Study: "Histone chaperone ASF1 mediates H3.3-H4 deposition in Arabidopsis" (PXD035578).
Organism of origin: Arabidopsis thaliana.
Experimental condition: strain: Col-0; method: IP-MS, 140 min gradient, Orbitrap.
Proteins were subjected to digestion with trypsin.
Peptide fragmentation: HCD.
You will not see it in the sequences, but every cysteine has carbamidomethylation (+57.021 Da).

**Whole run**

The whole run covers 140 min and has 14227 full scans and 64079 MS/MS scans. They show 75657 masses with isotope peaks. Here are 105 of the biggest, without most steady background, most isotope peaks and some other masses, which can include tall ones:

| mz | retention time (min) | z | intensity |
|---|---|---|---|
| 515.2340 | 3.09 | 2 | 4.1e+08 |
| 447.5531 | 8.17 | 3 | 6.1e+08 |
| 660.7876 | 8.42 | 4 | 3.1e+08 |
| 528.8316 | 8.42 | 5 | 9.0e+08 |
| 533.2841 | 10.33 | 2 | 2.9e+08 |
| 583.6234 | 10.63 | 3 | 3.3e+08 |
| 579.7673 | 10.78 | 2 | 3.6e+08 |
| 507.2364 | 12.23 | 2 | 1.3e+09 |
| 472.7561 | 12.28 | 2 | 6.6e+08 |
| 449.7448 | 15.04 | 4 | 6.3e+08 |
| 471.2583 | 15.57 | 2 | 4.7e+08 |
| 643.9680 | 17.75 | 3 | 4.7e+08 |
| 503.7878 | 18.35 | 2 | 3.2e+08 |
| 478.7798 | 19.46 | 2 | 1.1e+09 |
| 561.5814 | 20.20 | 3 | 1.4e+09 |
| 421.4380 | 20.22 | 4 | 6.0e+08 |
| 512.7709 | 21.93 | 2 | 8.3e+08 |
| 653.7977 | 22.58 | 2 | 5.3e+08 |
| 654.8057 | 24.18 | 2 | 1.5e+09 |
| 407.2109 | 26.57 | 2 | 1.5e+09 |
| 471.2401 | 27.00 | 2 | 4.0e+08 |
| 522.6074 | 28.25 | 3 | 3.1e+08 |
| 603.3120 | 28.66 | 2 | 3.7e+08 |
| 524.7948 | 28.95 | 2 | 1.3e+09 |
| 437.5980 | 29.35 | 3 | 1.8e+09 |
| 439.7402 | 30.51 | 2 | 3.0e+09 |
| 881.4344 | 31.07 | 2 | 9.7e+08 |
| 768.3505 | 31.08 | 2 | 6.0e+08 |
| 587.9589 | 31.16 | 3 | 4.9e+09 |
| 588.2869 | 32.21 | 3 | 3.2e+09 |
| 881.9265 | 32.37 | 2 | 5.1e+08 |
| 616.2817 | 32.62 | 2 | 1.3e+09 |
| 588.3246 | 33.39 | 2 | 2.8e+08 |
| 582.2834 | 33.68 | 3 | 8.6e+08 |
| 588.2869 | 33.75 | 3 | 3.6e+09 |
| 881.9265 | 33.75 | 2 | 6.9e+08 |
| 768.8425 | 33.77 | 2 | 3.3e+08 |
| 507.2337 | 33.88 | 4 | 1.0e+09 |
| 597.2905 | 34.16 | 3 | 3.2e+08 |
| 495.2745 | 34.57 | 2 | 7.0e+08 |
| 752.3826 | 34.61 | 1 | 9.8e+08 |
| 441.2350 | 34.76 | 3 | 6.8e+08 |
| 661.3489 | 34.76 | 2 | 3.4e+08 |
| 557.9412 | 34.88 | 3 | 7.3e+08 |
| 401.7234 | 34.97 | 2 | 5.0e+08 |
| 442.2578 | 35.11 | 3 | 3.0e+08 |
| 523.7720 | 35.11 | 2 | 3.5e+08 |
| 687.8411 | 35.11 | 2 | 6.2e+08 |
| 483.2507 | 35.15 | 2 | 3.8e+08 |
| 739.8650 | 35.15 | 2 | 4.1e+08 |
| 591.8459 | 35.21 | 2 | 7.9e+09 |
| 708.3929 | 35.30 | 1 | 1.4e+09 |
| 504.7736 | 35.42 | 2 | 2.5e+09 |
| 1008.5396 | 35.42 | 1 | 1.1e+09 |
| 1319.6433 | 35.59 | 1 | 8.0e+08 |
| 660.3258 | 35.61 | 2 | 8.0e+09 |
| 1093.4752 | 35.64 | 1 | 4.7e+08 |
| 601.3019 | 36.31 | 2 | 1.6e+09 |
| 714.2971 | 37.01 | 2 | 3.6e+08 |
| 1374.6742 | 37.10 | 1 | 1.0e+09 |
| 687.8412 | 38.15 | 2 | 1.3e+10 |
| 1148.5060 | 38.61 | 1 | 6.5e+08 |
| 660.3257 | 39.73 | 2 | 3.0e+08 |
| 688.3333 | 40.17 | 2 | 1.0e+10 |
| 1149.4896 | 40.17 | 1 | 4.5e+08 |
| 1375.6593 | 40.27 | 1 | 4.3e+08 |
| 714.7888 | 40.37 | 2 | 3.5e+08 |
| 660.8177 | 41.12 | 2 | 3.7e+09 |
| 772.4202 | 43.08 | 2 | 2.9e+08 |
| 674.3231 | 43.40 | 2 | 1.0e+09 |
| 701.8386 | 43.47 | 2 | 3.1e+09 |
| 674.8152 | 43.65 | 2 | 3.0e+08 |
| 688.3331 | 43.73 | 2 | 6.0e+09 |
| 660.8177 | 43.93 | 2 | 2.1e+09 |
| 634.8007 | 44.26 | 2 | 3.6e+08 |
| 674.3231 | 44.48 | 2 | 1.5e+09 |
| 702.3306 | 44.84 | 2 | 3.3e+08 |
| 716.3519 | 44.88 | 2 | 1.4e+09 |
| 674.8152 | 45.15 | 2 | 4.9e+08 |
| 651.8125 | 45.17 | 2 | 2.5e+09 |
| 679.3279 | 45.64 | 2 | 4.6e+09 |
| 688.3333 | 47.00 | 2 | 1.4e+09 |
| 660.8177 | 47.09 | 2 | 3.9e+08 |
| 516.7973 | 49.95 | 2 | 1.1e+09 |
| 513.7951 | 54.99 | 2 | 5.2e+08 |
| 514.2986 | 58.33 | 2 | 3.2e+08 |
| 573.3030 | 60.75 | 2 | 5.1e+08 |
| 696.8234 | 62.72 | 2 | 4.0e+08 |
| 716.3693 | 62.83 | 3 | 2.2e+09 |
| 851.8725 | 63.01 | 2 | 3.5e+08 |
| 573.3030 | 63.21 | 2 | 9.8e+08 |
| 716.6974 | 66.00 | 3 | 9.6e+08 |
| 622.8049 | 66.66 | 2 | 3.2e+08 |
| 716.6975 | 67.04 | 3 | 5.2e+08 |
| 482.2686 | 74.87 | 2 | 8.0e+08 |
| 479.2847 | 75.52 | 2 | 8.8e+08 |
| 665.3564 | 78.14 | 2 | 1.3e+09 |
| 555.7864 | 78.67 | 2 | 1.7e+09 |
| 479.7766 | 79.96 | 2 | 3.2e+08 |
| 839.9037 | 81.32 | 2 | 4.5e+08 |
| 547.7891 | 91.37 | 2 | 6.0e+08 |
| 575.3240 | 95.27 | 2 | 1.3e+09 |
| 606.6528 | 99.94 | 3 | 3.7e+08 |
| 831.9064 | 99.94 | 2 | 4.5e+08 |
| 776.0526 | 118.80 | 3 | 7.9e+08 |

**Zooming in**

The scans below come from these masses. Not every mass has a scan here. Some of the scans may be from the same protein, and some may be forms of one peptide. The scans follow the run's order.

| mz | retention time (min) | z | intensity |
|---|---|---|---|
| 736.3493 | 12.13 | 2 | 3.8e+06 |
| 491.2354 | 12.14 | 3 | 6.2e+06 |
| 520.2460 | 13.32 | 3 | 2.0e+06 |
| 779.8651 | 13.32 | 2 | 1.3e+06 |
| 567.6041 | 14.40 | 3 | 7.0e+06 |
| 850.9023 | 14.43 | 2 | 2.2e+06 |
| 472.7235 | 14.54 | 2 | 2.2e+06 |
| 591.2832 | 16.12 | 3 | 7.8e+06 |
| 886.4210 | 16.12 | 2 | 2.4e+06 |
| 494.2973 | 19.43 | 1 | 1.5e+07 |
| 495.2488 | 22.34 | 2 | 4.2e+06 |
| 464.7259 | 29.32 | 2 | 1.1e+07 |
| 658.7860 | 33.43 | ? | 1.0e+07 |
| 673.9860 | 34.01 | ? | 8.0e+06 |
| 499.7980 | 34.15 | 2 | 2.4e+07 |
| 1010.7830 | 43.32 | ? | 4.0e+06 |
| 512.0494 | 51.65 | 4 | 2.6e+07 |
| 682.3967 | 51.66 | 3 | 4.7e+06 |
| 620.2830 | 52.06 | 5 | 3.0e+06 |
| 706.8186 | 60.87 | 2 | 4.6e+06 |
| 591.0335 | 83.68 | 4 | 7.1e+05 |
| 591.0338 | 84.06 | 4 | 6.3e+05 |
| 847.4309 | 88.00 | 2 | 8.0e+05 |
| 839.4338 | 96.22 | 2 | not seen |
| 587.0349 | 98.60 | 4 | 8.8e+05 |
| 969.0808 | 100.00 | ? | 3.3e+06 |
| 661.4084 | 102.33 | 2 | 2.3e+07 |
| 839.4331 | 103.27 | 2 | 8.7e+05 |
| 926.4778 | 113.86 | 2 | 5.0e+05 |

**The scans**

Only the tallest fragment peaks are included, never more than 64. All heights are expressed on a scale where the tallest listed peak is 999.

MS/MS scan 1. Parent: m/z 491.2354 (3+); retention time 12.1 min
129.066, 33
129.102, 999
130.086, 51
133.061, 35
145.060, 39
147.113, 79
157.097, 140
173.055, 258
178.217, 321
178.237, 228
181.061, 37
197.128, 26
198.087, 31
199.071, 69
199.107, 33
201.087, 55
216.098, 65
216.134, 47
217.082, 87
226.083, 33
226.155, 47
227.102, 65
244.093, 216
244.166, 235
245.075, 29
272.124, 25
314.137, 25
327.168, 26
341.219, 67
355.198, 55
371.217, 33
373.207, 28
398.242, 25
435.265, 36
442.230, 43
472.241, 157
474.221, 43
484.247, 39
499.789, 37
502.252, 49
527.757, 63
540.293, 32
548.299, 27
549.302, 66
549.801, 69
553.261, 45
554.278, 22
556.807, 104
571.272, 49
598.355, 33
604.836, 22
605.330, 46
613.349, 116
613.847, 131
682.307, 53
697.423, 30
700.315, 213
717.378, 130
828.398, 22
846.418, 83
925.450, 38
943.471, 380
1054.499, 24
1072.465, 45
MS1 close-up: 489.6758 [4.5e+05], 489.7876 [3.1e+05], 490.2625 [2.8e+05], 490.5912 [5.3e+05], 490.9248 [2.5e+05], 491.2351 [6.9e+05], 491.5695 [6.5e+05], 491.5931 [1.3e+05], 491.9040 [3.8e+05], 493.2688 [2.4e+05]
Ion assignments: 129.102 is a2, 943.471 is y8, 173.055 is int(DG), 244.166 is y2, 244.093 is int(DGA), 700.315 is int(PESKEE), 472.241 is y8++, 157.097 is b2, 717.378 is y6, 217.082 is int(ES), 846.418 is y7, 147.113 is y1, 199.071 is int(ES-H2O), 227.102 is int(EP), 527.757 is y9-H2O++, 355.198 is y3-H2O, 201.087 is int(AE), 130.086 is y1-NH3, 571.272 is int(PESKE), 502.252 is y4, 226.155 is y2-H2O, 216.134 is int(SK), 474.221 is int(ESKE), 442.230 is int(PESK), 145.060 is int(DG-CO), 199.107 is int(EP-CO), 129.066 is int(GA), 373.207 is y3, 272.124 is b3, 314.137 is int(PES), 1054.499 is y9-H2O
Putative peptide: GVDGAEPESKEEPK
Estimated confidence: confident
Next best: none
From: Large ribosomal subunit protein cL37 (PSRP5, Q9LER7)

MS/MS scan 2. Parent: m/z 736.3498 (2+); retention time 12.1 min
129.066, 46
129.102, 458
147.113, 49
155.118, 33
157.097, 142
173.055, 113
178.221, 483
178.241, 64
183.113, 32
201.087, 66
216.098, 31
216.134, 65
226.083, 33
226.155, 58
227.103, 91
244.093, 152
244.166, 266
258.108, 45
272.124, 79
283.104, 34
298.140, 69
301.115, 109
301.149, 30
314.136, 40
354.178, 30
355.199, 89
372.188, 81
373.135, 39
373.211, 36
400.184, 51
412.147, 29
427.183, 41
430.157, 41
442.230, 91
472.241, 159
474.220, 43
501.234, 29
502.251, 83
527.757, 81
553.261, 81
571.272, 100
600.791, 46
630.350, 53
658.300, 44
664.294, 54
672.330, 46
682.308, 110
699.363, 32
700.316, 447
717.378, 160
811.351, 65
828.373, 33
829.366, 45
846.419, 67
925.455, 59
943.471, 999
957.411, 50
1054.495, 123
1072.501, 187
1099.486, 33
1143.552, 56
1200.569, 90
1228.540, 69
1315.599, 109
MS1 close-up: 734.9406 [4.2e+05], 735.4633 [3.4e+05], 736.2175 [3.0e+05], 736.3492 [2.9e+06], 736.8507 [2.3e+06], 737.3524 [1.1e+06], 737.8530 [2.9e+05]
Same neutral mass as scan 1, at another charge and at about the same time. Recurring here: that scan's y1, y2, y3, y4, y6, y7, y8 and y8++.
Ion assignments: 943.471 is y8, 129.102 is a2, 700.316 is int(PESKEE), 244.166 is y2, 1072.501 is y9, 717.378 is y6, 472.241 is y8++, 244.093 is int(DGA), 157.097 is b2, 1054.495 is y9-H2O, 173.055 is int(DG), 1315.599 is y12, 571.272 is int(PESKE), 227.103 is int(EP), 442.230 is int(PESK), 1200.569 is y11, 355.199 is y3-H2O, 502.251 is y4, 372.188 is a5, 527.757 is y9-H2O++, 272.124 is b3, 298.140 is int(AEP), 1228.540 is b12, 846.419 is y7, 201.087 is int(AE), 216.134 is int(SK), 925.455 is y8-H2O, 226.155 is y2-H2O, 1143.552 is y10, 630.350 is y5, 400.184 is b5, 147.113 is y1, 129.066 is int(GA), 600.791 is y11++, 258.108 is int(GAE), 658.300 is y12++, 474.220 is int(ESKE), 427.183 is int(AEPE), 314.136 is int(PES), 373.135 is int(DGAE), 373.211 is y3, 1099.486 is b11, 699.363 is y6-H2O
Putative peptide: GVDGAEPESKEEPK
Estimated confidence: confident
Next best: none
From: Large ribosomal subunit protein cL37 (PSRP5, Q9LER7)

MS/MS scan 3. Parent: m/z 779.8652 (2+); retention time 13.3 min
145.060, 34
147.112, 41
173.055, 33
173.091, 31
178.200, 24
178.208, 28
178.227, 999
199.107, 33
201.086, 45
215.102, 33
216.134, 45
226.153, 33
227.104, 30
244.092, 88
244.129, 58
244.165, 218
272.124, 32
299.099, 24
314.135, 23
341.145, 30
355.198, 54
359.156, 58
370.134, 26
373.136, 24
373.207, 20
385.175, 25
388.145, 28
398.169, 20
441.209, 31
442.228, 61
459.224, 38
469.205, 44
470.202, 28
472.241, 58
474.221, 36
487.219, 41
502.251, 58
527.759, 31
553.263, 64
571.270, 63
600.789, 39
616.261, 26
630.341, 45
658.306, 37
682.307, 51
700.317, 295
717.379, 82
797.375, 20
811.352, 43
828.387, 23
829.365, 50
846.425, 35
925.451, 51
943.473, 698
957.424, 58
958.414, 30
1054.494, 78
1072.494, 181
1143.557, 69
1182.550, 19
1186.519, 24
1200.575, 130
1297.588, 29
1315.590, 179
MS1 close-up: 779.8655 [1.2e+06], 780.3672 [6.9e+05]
Against scan 2, the neutral mass is about 87.03 Da heavier. The peaks in common include that scan's y6, y7, y8, y8++, y10, y11, y11++ and y12++. Shifted by that mass: scan 2's b2 to 244.129 (b3 here), b3 to 359.156 (b4 here), b5 to 487.219 (b6 here), b11 to 1186.519 (b12 here), b12 to 1315.590 (b13 here).
Ion assignments: 943.473 is y8, 700.317 is int(PESKEE), 244.165 is y2, 1315.590 is b13, 1200.575 is y11, 244.092 is int(DGA), 717.379 is y6, 1054.494 is y9-H2O, 1143.557 is y10, 571.270 is int(PESKE), 442.228 is int(PESK), 472.241 is y8++, 359.156 is b4, 502.251 is y4, 244.129 is b3, 355.198 is y3-H2O, 925.451 is y8-H2O, 216.134 is a3, 630.341 is y5, 201.086 is int(AE), 469.205 is b6-H2O, 147.112 is y1, 487.219 is b6, 600.789 is y11++, 459.224 is a6, 658.306 is y12++, 474.221 is int(ESKE), 846.425 is y7, 145.060 is b2, 226.153 is y2-H2O, 215.102 is int(VD), 199.107 is int(EP-CO), 173.055 is int(DG), 272.124 is int(GVD), 527.759 is y9-H2O++, 173.091 is int(AE-CO), 341.145 is b4-H2O, 227.104 is int(EP), 1297.588 is y12-H2O, 616.261 is b7, 1186.519 is b12, 373.136 is int(DGAE), 314.135 is int(PES), 373.207 is y3, 398.169 is b5-H2O, 1182.550 is y11-H2O
Putative peptide: SGVDGAEPESKEEPK
Estimated confidence: confident
Next best: none
From: Large ribosomal subunit protein cL37 (PSRP5, Q9LER7)

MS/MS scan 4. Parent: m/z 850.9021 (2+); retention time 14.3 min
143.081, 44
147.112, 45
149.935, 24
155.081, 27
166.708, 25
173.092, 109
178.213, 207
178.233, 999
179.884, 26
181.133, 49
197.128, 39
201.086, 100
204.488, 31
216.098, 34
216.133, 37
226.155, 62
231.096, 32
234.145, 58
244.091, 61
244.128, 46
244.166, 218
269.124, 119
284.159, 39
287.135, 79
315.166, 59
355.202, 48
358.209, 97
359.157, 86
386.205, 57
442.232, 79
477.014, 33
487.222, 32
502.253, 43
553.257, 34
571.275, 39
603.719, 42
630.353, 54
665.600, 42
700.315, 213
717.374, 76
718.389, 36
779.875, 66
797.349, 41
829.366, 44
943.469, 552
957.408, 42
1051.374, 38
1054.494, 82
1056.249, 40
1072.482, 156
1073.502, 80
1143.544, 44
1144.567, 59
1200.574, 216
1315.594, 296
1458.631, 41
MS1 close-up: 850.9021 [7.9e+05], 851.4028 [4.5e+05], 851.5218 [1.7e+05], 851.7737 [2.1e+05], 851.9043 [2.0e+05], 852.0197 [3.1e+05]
Compared with scan 3, this peptide measures about 142.07 Da heavier. The peaks in common include scan 3's y1, y2, y4, y5, y6, y8, y10 and y11. Moved by the same mass: scan 3's b2 to 287.135 (b4 here), b3 to 386.205 (b5 here).
Ion assignments: 943.469 is y8, 1315.594 is y12, 244.166 is y2, 1200.574 is y11, 700.315 is int(PESKEE), 269.124 is b4-H2O, 358.209 is a5, 359.157 is int(SGVD), 1054.494 is y9-H2O, 442.232 is int(PESK), 287.135 is b4, 717.374 is y6, 779.875 is y15++, 226.155 is y2-H2O, 244.091 is int(DGA), 315.166 is int(ASGV), 386.205 is b5, 630.353 is y5, 355.202 is y3-H2O, 244.128 is int(SGV), 147.112 is y1, 143.081 is b2, 1143.544 is y10, 502.253 is y4, 571.275 is int(PESKE), 216.098 is int(ASG)
Putative peptide: AASGVDGAEPESKEEPK
Estimated confidence: confident
Next best: none
From: Large ribosomal subunit protein cL37 (PSRP5, Q9LER7)

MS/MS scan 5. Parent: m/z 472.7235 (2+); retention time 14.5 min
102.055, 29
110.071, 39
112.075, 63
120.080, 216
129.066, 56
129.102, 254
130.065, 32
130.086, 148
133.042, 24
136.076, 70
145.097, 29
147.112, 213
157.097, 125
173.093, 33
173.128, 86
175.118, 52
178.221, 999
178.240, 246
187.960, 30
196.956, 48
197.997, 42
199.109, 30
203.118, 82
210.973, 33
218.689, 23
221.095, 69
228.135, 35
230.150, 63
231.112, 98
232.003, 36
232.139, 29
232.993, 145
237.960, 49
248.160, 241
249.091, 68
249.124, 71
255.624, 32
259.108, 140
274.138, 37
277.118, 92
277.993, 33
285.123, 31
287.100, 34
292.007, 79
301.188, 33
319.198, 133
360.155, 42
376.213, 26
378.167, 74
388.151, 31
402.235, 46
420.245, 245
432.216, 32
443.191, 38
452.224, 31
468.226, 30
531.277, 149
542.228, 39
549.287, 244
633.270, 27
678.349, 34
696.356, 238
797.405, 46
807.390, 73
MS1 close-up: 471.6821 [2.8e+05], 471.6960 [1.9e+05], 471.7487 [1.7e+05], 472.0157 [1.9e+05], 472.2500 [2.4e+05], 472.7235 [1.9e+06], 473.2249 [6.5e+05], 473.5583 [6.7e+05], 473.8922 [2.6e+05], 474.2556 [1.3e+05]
Ion assignments: 129.102 is y1-H2O, 420.245 is y4, 549.287 is y5, 248.160 is y2, 696.356 is y6, 120.080 is imm F, 147.112 is y1, 531.277 is y5-H2O, 130.086 is y1-NH3, 319.198 is y3, 378.167 is int(TFE), 221.095 is a2, 249.091 is b2, 230.150 is y2-H2O, 402.235 is y4-H2O, 797.405 is y7, 360.155 is int(TFE-H2O), 274.138 is int(TAT), 678.349 is y6-H2O, 301.188 is y3-H2O, 102.055 is imm E
Putative peptide: M(+15.99)TFETATK
Estimated confidence: confident
Next best: none
From: DNA-directed RNA polymerase I subunit 1 (NRPA1, Q9SVY0)

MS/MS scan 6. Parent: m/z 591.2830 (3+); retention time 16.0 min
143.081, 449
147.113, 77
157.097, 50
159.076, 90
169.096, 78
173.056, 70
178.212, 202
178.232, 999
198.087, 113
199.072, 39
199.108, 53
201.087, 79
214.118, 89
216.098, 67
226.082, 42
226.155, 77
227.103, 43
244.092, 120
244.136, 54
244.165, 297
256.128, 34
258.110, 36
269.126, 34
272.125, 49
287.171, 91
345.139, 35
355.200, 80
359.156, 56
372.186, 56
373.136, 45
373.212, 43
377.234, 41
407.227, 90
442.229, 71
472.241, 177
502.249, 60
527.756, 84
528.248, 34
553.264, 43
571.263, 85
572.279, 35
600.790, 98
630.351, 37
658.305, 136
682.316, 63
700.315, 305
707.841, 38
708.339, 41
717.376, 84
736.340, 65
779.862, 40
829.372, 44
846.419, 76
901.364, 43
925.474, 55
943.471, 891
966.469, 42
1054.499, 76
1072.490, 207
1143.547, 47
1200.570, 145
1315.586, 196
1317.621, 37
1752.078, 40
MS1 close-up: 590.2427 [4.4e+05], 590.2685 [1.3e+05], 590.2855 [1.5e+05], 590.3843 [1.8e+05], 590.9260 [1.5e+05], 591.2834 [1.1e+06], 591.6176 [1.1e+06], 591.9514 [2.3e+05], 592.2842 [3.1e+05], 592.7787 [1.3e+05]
Compared with scan 4, the neutral mass is about 71.04 Da heavier. The peaks in common include scan 4's y4, y5, y6, y8, y10, y11, y12 and y15++.
Ion assignments: 943.471 is y8, 143.081 is b2, 700.315 is b9, 244.165 is y2, 1315.586 is y12, 472.241 is y8++, 1200.570 is y11, 658.305 is y12++, 244.092 is int(DGA), 198.087 is int(ASG-H2O), 600.790 is y11++, 159.076 is int(AS), 214.118 is b3, 527.756 is y9-H2O++, 717.376 is y6, 355.200 is y3-H2O, 201.087 is int(AE), 226.155 is y2-H2O, 147.113 is y1, 1054.499 is y9-H2O, 846.419 is y7, 442.229 is int(PESK), 173.056 is int(DG), 216.098 is int(ASG), 736.340 is y14++, 682.316 is b9-H2O, 502.249 is y4, 359.156 is int(SGVD), 925.474 is y8-H2O, 199.108 is int(EP-CO), 157.097 is int(GV), 272.125 is int(GVD), 1143.547 is y10, 373.136 is int(DGAE), 829.372 is b10, 373.212 is y3, 227.103 is int(EP), 708.339 is y13++ isotope, 779.862 is y15++, 707.841 is y13++, 630.351 is y5, 258.110 is int(GAE), 528.248 is y9-NH3++
Putative peptide: AAASGVDGAEPESKEEPK
Estimated confidence: confident
Next best: none
From: Large ribosomal subunit protein cL37 (PSRP5, Q9LER7)

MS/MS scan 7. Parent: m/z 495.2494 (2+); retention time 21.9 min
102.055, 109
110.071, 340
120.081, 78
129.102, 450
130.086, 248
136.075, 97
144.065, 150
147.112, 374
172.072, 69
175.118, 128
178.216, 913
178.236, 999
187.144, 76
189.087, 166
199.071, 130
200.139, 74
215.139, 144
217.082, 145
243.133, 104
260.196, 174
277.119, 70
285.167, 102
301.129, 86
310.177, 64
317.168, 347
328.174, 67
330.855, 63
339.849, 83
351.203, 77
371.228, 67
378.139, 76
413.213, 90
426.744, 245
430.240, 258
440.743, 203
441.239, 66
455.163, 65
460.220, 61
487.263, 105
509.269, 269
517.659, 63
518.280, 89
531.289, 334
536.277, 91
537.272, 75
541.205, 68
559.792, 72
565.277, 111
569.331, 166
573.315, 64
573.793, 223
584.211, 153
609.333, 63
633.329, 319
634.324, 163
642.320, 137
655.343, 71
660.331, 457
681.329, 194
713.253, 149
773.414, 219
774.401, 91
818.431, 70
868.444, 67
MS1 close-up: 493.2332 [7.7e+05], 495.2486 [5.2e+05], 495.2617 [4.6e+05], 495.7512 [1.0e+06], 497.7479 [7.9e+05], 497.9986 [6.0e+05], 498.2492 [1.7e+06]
Ion assignments: 660.331 is y6, 531.289 is y5, 430.240 is y4, 773.414 is y7, 189.087 is a2, 217.082 is b2, 642.320 is y6-H2O, 199.071 is b2-H2O, 175.118 is y1, 102.055 is imm E, 413.213 is y4-NH3
Putative peptide: DTLETPSAR
Estimated confidence: confident
Next best: none
From: DNA-directed RNA polymerase I subunit 1 (NRPA1, Q9SVY0)

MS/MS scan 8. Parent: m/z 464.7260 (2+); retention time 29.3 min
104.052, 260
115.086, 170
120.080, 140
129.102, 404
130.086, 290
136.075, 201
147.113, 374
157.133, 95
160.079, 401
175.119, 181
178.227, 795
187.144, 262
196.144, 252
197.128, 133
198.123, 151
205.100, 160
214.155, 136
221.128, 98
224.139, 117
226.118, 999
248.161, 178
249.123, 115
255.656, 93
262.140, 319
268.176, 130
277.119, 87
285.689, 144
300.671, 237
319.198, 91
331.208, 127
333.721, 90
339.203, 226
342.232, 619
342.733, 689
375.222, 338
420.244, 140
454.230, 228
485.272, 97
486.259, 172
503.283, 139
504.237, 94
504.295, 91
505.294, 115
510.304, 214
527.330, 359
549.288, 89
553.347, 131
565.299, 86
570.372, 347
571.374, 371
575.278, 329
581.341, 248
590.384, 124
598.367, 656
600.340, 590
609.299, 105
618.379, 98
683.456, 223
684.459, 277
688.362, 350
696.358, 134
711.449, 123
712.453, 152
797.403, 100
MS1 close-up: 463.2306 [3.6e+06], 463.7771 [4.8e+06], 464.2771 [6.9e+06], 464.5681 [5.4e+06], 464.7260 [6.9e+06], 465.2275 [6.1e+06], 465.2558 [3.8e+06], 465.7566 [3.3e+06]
Compared with scan 5, this peptide measures about 16.00 Da lighter. The peaks in common include that scan's y1, y2, y3, y4, y5, y6 and y7.
Ion assignments: 129.102 is y1-H2O, 147.113 is y1, 130.086 is y1-NH3, 104.052 is imm M, 248.161 is y2, 205.100 is a2, 120.080 is imm F, 420.244 is y4, 696.358 is y6, 797.403 is y7, 319.198 is y3, 549.288 is y5
Putative peptide: MTFETATK
Estimated confidence: probable
Next best: none
From: DNA-directed RNA polymerase I subunit 1 (NRPA1, Q9SVY0)

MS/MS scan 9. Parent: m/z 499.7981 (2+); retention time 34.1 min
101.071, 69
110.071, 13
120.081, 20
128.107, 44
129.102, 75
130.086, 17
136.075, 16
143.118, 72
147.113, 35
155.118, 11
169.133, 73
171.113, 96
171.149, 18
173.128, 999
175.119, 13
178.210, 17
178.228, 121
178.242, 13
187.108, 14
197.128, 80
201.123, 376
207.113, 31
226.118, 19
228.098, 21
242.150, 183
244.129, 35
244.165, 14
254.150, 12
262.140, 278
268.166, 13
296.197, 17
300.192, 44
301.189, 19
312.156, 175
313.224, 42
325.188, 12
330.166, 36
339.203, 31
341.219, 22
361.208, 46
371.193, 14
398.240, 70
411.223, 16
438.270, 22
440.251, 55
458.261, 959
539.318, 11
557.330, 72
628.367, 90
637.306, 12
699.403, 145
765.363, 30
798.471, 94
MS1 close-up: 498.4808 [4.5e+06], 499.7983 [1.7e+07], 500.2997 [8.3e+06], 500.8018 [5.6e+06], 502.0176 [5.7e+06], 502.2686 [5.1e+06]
Ion assignments: 173.128 is a2, 458.261 is y4, 201.123 is b2, 262.140 is y2, 242.150 is int(VAA), 312.156 is int(PVD), 699.403 is y7, 171.113 is int(VA), 798.471 is y8, 628.367 is y6, 197.128 is int(VP), 129.102 is y1-H2O, 169.133 is int(VP-CO), 557.330 is y5, 143.118 is int(VA-CO), 440.251 is y4-H2O, 361.208 is y3, 300.192 is b3, 244.129 is y2-H2O, 147.113 is y1, 339.203 is int(AAVP), 341.219 is int(VVAA), 296.197 is int(VPV), 130.086 is y1-NH3, 411.223 is int(VPVD), 268.166 is int(AVP), 539.318 is y5-H2O
Putative peptide: TVVAAVPVDK
Estimated confidence: confident
Next best: none
From: Large ribosomal subunit protein cL37 (PSRP5, Q9LER7)

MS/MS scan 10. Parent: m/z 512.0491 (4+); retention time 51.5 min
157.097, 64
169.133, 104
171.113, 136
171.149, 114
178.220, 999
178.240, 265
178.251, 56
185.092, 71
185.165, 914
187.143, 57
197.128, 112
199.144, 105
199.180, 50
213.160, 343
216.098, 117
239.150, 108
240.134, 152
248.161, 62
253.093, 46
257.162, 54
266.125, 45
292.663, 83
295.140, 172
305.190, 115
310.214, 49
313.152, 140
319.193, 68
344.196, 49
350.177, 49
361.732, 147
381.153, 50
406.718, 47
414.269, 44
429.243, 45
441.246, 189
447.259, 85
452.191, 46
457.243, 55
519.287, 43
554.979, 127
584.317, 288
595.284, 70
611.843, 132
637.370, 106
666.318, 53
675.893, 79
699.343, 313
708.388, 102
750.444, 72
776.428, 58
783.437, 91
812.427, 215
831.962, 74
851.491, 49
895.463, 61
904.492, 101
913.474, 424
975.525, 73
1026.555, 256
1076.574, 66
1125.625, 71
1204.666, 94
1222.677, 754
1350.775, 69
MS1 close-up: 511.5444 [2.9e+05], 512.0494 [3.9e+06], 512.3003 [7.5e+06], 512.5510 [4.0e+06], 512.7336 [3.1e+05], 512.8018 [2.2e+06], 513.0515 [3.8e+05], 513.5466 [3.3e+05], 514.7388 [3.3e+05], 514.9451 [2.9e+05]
Ion assignments: 185.165 is a2, 1222.677 is y11, 913.474 is y8, 213.160 is b2, 699.343 is y6, 584.317 is y5, 1026.555 is y9, 812.427 is y7, 441.246 is int(PSQK), 295.140 is int(PSQ-H2O), 313.152 is int(PSQ), 171.113 is int(VA), 611.843 is y11++, 554.979 is y15+++, 216.098 is int(SQ), 171.149 is int(VV-CO), 197.128 is int(PV), 637.370 is int(PSQKPV), 199.144 is int(VV), 169.133 is int(PV-CO), 1204.666 is y11-H2O, 783.437 is y14++, 447.259 is y4, 292.663 is y5++, 675.893 is y12++, 831.962 is y15++, 1125.625 is y10, 185.092 is int(PS), 1350.775 is y12, 157.097 is int(PS-CO), 248.161 is y2, 895.463 is y8-H2O, 457.243 is y8++, 257.162 is int(QK), 381.153 is int(DHQ), 310.214 is int(PVI), 344.196 is int(SQK), 350.177 is y6++, 406.718 is y7++, 452.191 is int(DHQA), 253.093 is int(DH), 429.243 is y4-H2O, 266.125 is int(HQ)
Putative peptide: LVVAPSQKPVITIDHQATK
Estimated confidence: confident
Next best: none
From: Coilin (COIL, Q8RWK8)

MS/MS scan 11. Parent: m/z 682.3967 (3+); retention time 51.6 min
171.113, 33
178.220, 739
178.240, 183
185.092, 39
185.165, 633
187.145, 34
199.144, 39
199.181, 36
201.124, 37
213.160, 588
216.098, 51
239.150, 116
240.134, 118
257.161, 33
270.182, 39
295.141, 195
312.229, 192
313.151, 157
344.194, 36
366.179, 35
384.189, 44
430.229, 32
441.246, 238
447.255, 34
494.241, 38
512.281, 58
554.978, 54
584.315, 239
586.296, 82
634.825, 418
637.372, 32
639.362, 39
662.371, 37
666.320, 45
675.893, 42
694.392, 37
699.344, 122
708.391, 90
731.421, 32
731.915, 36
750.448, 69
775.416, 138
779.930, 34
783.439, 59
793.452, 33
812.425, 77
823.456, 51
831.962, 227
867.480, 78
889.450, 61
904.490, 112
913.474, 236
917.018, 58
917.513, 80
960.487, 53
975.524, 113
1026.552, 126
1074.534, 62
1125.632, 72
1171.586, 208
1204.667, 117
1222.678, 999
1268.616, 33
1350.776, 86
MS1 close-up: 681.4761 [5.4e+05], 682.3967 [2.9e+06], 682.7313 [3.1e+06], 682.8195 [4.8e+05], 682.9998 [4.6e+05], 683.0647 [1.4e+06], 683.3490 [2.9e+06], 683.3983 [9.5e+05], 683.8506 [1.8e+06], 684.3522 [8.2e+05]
The same neutral mass as scan 10, in a different charge state and at about the same time. The peaks in common include that scan's y8, y9, y10, y11, y12, y12++, y14++ and y15++.
Ion assignments: 1222.678 is y11, 185.165 is a2, 213.160 is b2, 584.315 is y5, 441.246 is int(PSQK), 913.474 is y8, 831.962 is y15++, 295.141 is int(PSQ-H2O), 312.229 is b3, 313.151 is int(PSQ), 1026.552 is y9, 699.344 is y6, 1204.667 is y11-H2O, 1350.776 is y12, 917.513 is y17++ isotope, 867.480 is y16++, 812.425 is y7, 1125.632 is y10, 783.439 is y14++, 917.018 is y17++, 216.098 is int(SQ), 823.456 is y15-NH3++, 384.189 is int(APSQ), 675.893 is y12++, 270.182 is int(VVA), 185.092 is int(PS), 199.144 is int(VV), 344.194 is int(SQK), 366.179 is int(IDH), 447.255 is y4, 257.161 is int(QK), 171.113 is int(VA), 430.229 is y4-NH3, 637.372 is int(PSQKPV)
Putative peptide: LVVAPSQKPVITIDHQATK
Estimated confidence: confident
Next best: none
From: Coilin (COIL, Q8RWK8)

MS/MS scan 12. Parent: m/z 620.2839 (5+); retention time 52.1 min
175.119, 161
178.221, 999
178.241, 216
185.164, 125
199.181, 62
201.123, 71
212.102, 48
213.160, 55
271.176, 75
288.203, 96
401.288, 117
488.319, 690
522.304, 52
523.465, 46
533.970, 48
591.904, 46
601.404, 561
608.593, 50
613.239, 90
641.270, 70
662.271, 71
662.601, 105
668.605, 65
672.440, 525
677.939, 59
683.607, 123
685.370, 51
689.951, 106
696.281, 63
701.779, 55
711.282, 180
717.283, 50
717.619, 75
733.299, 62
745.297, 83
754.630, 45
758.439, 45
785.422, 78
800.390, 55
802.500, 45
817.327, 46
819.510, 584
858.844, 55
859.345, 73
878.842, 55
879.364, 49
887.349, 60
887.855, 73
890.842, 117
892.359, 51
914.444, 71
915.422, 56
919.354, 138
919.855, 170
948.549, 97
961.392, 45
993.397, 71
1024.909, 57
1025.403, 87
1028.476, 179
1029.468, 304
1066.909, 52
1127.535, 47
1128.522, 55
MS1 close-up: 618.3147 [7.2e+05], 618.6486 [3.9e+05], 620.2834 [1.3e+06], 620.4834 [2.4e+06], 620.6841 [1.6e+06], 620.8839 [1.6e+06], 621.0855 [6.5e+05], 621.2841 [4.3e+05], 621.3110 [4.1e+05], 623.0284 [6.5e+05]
Ion assignments: nothing assigned
Putative peptide: not identified

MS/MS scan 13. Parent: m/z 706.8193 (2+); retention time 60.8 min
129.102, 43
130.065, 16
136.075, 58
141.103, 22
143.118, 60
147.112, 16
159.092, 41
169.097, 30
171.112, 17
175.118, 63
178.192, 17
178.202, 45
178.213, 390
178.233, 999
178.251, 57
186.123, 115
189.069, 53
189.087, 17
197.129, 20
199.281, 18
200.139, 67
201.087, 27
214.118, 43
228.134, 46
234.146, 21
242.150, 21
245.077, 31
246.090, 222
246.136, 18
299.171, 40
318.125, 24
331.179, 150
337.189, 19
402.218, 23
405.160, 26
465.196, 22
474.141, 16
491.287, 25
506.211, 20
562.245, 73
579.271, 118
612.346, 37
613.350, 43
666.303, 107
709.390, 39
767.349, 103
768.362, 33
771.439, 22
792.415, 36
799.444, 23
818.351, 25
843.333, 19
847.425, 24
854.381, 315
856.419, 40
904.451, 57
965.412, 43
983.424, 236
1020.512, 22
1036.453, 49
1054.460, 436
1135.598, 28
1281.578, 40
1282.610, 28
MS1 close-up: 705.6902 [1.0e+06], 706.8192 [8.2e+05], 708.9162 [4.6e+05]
Ion assignments: 1054.460 is y9, 854.381 is y7, 983.424 is y8, 246.090 is b3, 579.271 is y4, 666.303 is y5, 767.349 is y6, 562.245 is y4-NH3, 175.118 is y1, 189.069 is b2, 1036.453 is y9-H2O, 228.134 is int(GGI), 965.412 is y8-H2O, 1281.578 is y12, 299.171 is int(GGIA), 405.160 is int(PFC), 318.125 is y2-NH3, 242.150 is int(GIA)
Putative peptide: MGGIAESTSPFCR
Estimated confidence: confident
Next best: none
From: DNA-directed RNA polymerase I subunit 1 (NRPA1, Q9SVY0)

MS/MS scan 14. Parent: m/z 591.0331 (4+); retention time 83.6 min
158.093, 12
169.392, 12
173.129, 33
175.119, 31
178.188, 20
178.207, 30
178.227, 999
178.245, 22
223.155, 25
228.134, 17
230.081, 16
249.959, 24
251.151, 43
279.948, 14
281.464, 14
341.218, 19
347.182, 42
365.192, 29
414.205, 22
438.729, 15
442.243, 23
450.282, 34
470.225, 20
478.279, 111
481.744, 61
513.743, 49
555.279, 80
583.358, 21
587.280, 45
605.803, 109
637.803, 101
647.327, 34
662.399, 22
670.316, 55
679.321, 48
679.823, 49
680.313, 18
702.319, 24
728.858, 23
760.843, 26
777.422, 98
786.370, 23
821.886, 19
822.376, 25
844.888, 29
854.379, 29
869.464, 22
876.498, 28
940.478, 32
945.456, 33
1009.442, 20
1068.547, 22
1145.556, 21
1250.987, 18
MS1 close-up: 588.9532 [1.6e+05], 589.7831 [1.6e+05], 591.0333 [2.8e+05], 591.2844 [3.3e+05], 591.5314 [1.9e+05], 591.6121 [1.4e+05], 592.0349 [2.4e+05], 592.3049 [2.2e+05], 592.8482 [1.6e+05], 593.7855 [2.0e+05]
Ion assignments: 478.279 is b4, 605.803 is y11-CH4SO++, 637.803 is y11++, 777.422 is b7, 555.279 is y10-CH4SO++, 481.744 is y9-CH4SO++, 513.743 is y9++, 587.280 is y10++, 251.151 is b2, 347.182 is b3-H2O, 450.282 is a4, 940.478 is b8, 175.119 is y1, 365.192 is b3, 223.155 is a2, 702.319 is y12-H2O++, 442.243 is y4-CH4SO, 662.399 is b6, 470.225 is y8++, 1009.442 is y9-NH3, 341.218 is int(LNL), 158.093 is y1-NH3
Putative peptide: HLNLIADYM(+15.99)TFSGGYRPM(+15.99)SR
Estimated confidence: confident
Next best: none
From: DNA-directed RNA polymerase I subunit 1 (NRPA1, Q9SVY0)

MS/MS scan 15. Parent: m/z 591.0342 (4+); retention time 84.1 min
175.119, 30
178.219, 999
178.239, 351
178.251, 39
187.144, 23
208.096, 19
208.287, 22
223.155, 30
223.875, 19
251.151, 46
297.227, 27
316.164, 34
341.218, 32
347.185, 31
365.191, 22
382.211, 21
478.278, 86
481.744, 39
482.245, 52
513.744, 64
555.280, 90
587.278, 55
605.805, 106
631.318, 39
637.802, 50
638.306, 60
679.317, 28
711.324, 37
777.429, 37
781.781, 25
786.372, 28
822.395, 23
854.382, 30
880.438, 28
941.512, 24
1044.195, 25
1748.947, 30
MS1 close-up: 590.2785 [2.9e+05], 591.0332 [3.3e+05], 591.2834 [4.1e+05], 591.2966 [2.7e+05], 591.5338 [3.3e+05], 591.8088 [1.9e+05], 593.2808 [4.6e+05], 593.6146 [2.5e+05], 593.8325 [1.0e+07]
The same precursor as scan 14. Recurring here: that scan's b2, b3, b4, b7, y1, y9++, y10++ and y11++.
Ion assignments: 605.805 is y11-CH4SO++, 555.280 is y10-CH4SO++, 478.278 is b4, 513.744 is y9++, 638.306 is y11++ isotope, 587.278 is y10++, 637.802 is y11++, 251.151 is b2, 481.744 is y9-CH4SO++, 777.429 is b7, 711.324 is y12++, 347.185 is b3-H2O, 175.119 is y1, 223.155 is a2, 679.317 is y12-CH4SO++, 365.191 is b3
Putative peptide: HLNLIADYM(+15.99)TFSGGYRPM(+15.99)SR
Estimated confidence: probable
Next best: none
From: DNA-directed RNA polymerase I subunit 1 (NRPA1, Q9SVY0)

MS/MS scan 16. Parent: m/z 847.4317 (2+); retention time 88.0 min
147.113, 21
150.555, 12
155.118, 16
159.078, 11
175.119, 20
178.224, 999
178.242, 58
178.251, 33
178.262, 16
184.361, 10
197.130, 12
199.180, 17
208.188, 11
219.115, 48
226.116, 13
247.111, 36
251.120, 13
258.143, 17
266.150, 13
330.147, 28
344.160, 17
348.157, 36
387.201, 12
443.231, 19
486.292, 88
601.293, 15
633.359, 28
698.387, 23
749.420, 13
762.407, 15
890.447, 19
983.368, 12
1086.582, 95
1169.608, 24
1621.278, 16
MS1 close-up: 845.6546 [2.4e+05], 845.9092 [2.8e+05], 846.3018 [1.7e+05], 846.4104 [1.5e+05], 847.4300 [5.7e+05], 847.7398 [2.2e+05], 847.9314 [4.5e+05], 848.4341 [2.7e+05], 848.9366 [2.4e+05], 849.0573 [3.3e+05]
Ion assignments: 1086.582 is y9, 486.292 is y4, 219.115 is a2, 348.157 is b3, 247.111 is b2, 633.359 is y5, 330.147 is b3-H2O, 147.113 is y1, 443.231 is b4-H2O, 258.143 is y2-H2O, 344.160 is int(M(+15.99)PV), 762.407 is y6, 601.293 is int(PVQEF)
Putative peptide: M(+15.99)VTLM(+15.99)PVQEFPIEK
Estimated confidence: confident
Next best: none
From: Coilin (COIL, Q8RWK8)

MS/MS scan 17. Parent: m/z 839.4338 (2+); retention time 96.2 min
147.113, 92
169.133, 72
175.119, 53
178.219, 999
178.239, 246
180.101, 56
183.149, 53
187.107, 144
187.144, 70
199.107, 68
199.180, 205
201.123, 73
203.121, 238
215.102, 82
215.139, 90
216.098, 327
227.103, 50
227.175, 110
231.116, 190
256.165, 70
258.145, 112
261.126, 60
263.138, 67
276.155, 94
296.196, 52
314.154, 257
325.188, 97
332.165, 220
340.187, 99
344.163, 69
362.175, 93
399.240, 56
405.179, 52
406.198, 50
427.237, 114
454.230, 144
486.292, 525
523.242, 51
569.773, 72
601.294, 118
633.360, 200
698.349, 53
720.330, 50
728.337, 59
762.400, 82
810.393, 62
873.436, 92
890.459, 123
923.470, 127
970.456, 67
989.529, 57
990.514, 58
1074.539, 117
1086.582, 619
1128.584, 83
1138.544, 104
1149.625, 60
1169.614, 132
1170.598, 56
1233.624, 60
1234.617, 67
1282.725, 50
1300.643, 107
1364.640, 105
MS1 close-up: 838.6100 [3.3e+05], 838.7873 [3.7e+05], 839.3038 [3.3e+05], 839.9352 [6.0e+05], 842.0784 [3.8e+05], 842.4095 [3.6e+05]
Relative to scan 16, the neutral mass is about 16.00 Da lighter. The peaks in common include scan 16's y1, y4, y5, y6 and y9. Moved by the same mass: that scan's b2 to 231.116, b3 to 332.165.
Ion assignments: 1086.582 is y9, 486.292 is y4, 314.154 is b3-H2O, 203.121 is a2, 332.165 is b3, 633.360 is y5, 231.116 is b2, 454.230 is int(PVQE), 1169.614 is y10-CH4SO, 890.459 is y7, 601.294 is int(PVQEF), 427.237 is b4-H2O, 258.145 is y2-H2O, 340.187 is int(PIE), 325.188 is int(PVQ), 276.155 is y2, 362.175 is int(TLM(+15.99)), 147.113 is y1, 873.436 is y7-NH3, 762.400 is y6, 344.163 is int(M(+15.99)PV), 1234.617 is y10 isotope, 1233.624 is y10, 989.529 is y8, 698.349 is int(PVQEFP), 405.179 is int(QEF)
Putative peptide: MVTLM(+15.99)PVQEFPIEK
Estimated confidence: confident
Next best: none
From: Coilin (COIL, Q8RWK8)

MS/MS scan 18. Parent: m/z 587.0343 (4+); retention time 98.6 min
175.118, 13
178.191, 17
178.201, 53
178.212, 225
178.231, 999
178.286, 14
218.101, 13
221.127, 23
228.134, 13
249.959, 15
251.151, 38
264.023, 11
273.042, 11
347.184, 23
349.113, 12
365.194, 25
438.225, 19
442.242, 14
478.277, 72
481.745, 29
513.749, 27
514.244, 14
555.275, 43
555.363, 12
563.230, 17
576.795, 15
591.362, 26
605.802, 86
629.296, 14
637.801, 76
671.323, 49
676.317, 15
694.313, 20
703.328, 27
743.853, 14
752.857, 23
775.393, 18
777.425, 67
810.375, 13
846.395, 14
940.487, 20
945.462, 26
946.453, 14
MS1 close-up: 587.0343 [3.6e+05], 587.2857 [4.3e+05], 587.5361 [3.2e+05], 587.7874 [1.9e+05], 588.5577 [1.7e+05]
Compared with scan 14, this peptide measures about 16.00 Da lighter. Recurring here: scan 14's b2, b3, b4, b7, b8, y1 and y11++.
Ion assignments: 605.802 is y11-CH4SO++, 637.801 is y11++, 478.277 is b4, 777.425 is b7, 671.323 is y12-CH4SO++, 251.151 is b2, 703.328 is y12++, 591.362 is b5, 365.194 is b3, 347.184 is b3-H2O, 694.313 is y12-H2O++, 940.487 is b8, 442.242 is y4-CH4SO, 175.118 is y1
Putative peptide: HLNLIADYMTFSGGYRPM(+15.99)SR
Estimated confidence: probable
Next best: none
From: DNA-directed RNA polymerase I subunit 1 (NRPA1, Q9SVY0)

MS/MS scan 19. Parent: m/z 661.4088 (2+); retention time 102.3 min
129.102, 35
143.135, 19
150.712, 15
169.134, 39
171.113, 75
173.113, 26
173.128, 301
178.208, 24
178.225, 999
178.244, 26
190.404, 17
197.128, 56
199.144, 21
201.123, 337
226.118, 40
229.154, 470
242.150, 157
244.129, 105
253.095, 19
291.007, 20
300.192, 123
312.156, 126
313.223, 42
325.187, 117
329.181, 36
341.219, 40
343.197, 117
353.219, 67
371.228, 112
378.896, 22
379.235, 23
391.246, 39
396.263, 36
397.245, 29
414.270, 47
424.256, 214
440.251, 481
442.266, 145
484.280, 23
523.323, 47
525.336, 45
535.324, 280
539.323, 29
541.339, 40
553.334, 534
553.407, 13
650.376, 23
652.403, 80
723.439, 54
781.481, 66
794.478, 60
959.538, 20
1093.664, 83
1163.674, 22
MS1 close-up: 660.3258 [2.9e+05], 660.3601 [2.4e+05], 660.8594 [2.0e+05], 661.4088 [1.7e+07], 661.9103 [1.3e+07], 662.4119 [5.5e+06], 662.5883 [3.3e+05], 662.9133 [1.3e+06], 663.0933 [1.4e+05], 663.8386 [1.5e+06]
Compared with scan 9, this peptide measures about 323.22 Da heavier. Shared peaks include that scan's b2 and b3. Shifted by that mass: that scan's y4 to 781.481 (y7 here).
Ion assignments: 553.334 is int(PVDKL), 440.251 is int(PVDK), 229.154 is y2, 201.123 is b2, 173.128 is a2, 424.256 is b5-H2O, 242.150 is int(VAA), 442.266 is b5, 312.156 is int(PVD), 300.192 is b3, 343.197 is int(VDK), 371.228 is b4, 1093.664 is b11, 652.403 is p-H2O++, 353.219 is b4-H2O, 781.481 is y7, 414.270 is a5, 523.323 is b6-H2O, 541.339 is b6, 341.219 is int(VVAA), 391.246 is y7++
Putative peptide: TVVAAVPVDKLPL
Estimated confidence: confident
Next best: none
From: Large ribosomal subunit protein cL37 (PSRP5, Q9LER7)

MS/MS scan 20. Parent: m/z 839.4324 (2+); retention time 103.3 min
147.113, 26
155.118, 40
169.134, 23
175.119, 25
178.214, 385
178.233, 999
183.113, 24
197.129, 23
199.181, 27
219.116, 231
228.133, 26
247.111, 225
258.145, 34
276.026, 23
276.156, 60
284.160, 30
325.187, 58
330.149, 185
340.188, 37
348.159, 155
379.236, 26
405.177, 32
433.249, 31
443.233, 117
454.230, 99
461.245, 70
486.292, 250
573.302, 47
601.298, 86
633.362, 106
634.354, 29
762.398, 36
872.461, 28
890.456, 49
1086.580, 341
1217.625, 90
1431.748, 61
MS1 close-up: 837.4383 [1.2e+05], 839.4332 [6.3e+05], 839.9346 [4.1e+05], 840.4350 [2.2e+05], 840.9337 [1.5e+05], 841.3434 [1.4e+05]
Same precursor as scan 17, but 7 min later. A modification may sit on another residue here, which would move the fragments between the two sites. Shared peaks include scan 17's y1, y2, y4, y5, y6, y7 and y9.
Ion assignments: 1086.580 is y9, 486.292 is y4, 219.116 is a2, 247.111 is b2, 330.149 is b3-H2O, 348.159 is b3, 443.233 is b4-H2O, 633.362 is y5, 454.230 is int(PVQE), 1217.625 is y10, 601.298 is int(PVQEF), 461.245 is b4, 1431.748 is y12, 276.156 is y2, 325.187 is int(PVQ), 890.456 is y7, 340.188 is int(PIE), 762.398 is y6, 258.145 is y2-H2O, 405.177 is int(QEF), 433.249 is a4, 284.160 is b3-CH4SO, 872.461 is y7-H2O, 147.113 is y1, 228.133 is int(VQ), 183.113 is b2-CH4SO, 197.129 is int(PV), 169.134 is int(PV-CO)
Putative peptide: M(+15.99)VTLMPVQEFPIEK
Estimated confidence: confident
Next best: none
From: Coilin (COIL, Q8RWK8)

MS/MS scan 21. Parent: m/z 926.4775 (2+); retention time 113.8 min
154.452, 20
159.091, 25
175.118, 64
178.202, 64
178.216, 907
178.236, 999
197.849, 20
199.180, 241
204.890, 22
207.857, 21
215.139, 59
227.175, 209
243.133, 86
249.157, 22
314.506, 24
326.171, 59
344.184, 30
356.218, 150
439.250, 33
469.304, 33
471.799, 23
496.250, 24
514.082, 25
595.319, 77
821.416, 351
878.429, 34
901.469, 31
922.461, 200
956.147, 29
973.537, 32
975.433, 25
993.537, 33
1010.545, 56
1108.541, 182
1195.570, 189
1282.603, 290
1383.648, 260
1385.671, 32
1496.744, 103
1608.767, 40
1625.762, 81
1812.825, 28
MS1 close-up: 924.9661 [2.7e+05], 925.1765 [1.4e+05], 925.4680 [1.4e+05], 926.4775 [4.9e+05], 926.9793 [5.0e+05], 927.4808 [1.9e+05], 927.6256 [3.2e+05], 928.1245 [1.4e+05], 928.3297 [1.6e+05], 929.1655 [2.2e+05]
Ion assignments: 821.416 is y7, 1282.603 is y11, 1383.648 is y12, 199.180 is a2, 227.175 is b2, 922.461 is y8, 1195.570 is y10, 1108.541 is y9, 356.218 is b3, 1496.744 is y13, 243.133 is int(IE), 1625.762 is y14, 595.319 is y5, 175.118 is y1, 326.171 is int(PEV), 215.139 is int(LT), 1608.767 is y14-NH3, 469.304 is b4, 159.091 is imm W, 496.250 is y4
Putative peptide: LIELTSSWTPEVSSFR
Estimated confidence: confident
Next best: none
From: Coilin (COIL, Q8RWK8)

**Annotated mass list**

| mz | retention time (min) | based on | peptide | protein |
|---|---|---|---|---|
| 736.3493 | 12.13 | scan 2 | GVDGAEPESKEEPK | PSRP5 |
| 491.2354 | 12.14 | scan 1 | GVDGAEPESKEEPK | PSRP5 |
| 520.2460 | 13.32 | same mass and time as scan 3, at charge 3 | SGVDGAEPESKEEPK | PSRP5 |
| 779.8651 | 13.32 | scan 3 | SGVDGAEPESKEEPK | PSRP5 |
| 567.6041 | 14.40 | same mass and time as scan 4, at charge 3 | AASGVDGAEPESKEEPK | PSRP5 |
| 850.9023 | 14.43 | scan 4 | AASGVDGAEPESKEEPK | PSRP5 |
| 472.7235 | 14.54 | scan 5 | M(+15.99)TFETATK | NRPA1 |
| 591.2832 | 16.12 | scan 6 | AAASGVDGAEPESKEEPK | PSRP5 |
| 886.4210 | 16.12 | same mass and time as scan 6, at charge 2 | AAASGVDGAEPESKEEPK | PSRP5 |
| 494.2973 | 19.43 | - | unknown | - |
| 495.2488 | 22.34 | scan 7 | DTLETPSAR | NRPA1 |
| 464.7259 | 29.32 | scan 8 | MTFETATK | NRPA1 |
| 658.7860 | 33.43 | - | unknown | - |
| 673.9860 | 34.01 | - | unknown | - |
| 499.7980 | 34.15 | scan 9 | TVVAAVPVDK | PSRP5 |
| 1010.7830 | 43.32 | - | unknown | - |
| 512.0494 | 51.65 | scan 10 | LVVAPSQKPVITIDHQATK | COIL |
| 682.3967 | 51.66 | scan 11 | LVVAPSQKPVITIDHQATK | COIL |
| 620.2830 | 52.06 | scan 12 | unknown | - |
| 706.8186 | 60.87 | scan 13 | MGGIAESTSPFCR | NRPA1 |
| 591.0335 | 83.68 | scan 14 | HLNLIADYM(+15.99)TFSGGYRPM(+15.99)SR | NRPA1 |
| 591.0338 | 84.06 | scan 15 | HLNLIADYM(+15.99)TFSGGYRPM(+15.99)SR | NRPA1 |
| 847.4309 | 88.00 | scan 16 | M(+15.99)VTLM(+15.99)PVQEFPIEK | COIL |
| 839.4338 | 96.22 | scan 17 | MVTLM(+15.99)PVQEFPIEK | COIL |
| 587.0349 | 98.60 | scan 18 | HLNLIADYMTFSGGYRPM(+15.99)SR | NRPA1 |
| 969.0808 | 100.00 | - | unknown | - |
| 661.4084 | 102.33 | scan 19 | TVVAAVPVDKLPL | PSRP5 |
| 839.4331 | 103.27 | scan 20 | M(+15.99)VTLMPVQEFPIEK | COIL |
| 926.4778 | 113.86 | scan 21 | LIELTSSWTPEVSSFR | COIL |

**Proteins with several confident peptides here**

- Scans 1, 2, 3, 4, 6, 9 and 19: 6 peptides of Large ribosomal subunit protein cL37 (PSRP5, Q9LER7). These scans cover residues 65-95 of its 148 residues.
- Scans 5, 7, 8, 13, 14, 15 and 18: 4 peptides of DNA-directed RNA polymerase I subunit 1 (NRPA1, Q9SVY0). These scans cover residues 1588-1628 and 1640-1648 of its 1670 residues.
- Scans 10, 11, 16, 17, 20 and 21: 3 peptides of Coilin (COIL, Q8RWK8). These scans cover residues 287-305, 430-445 and 458-471 of its 608 residues.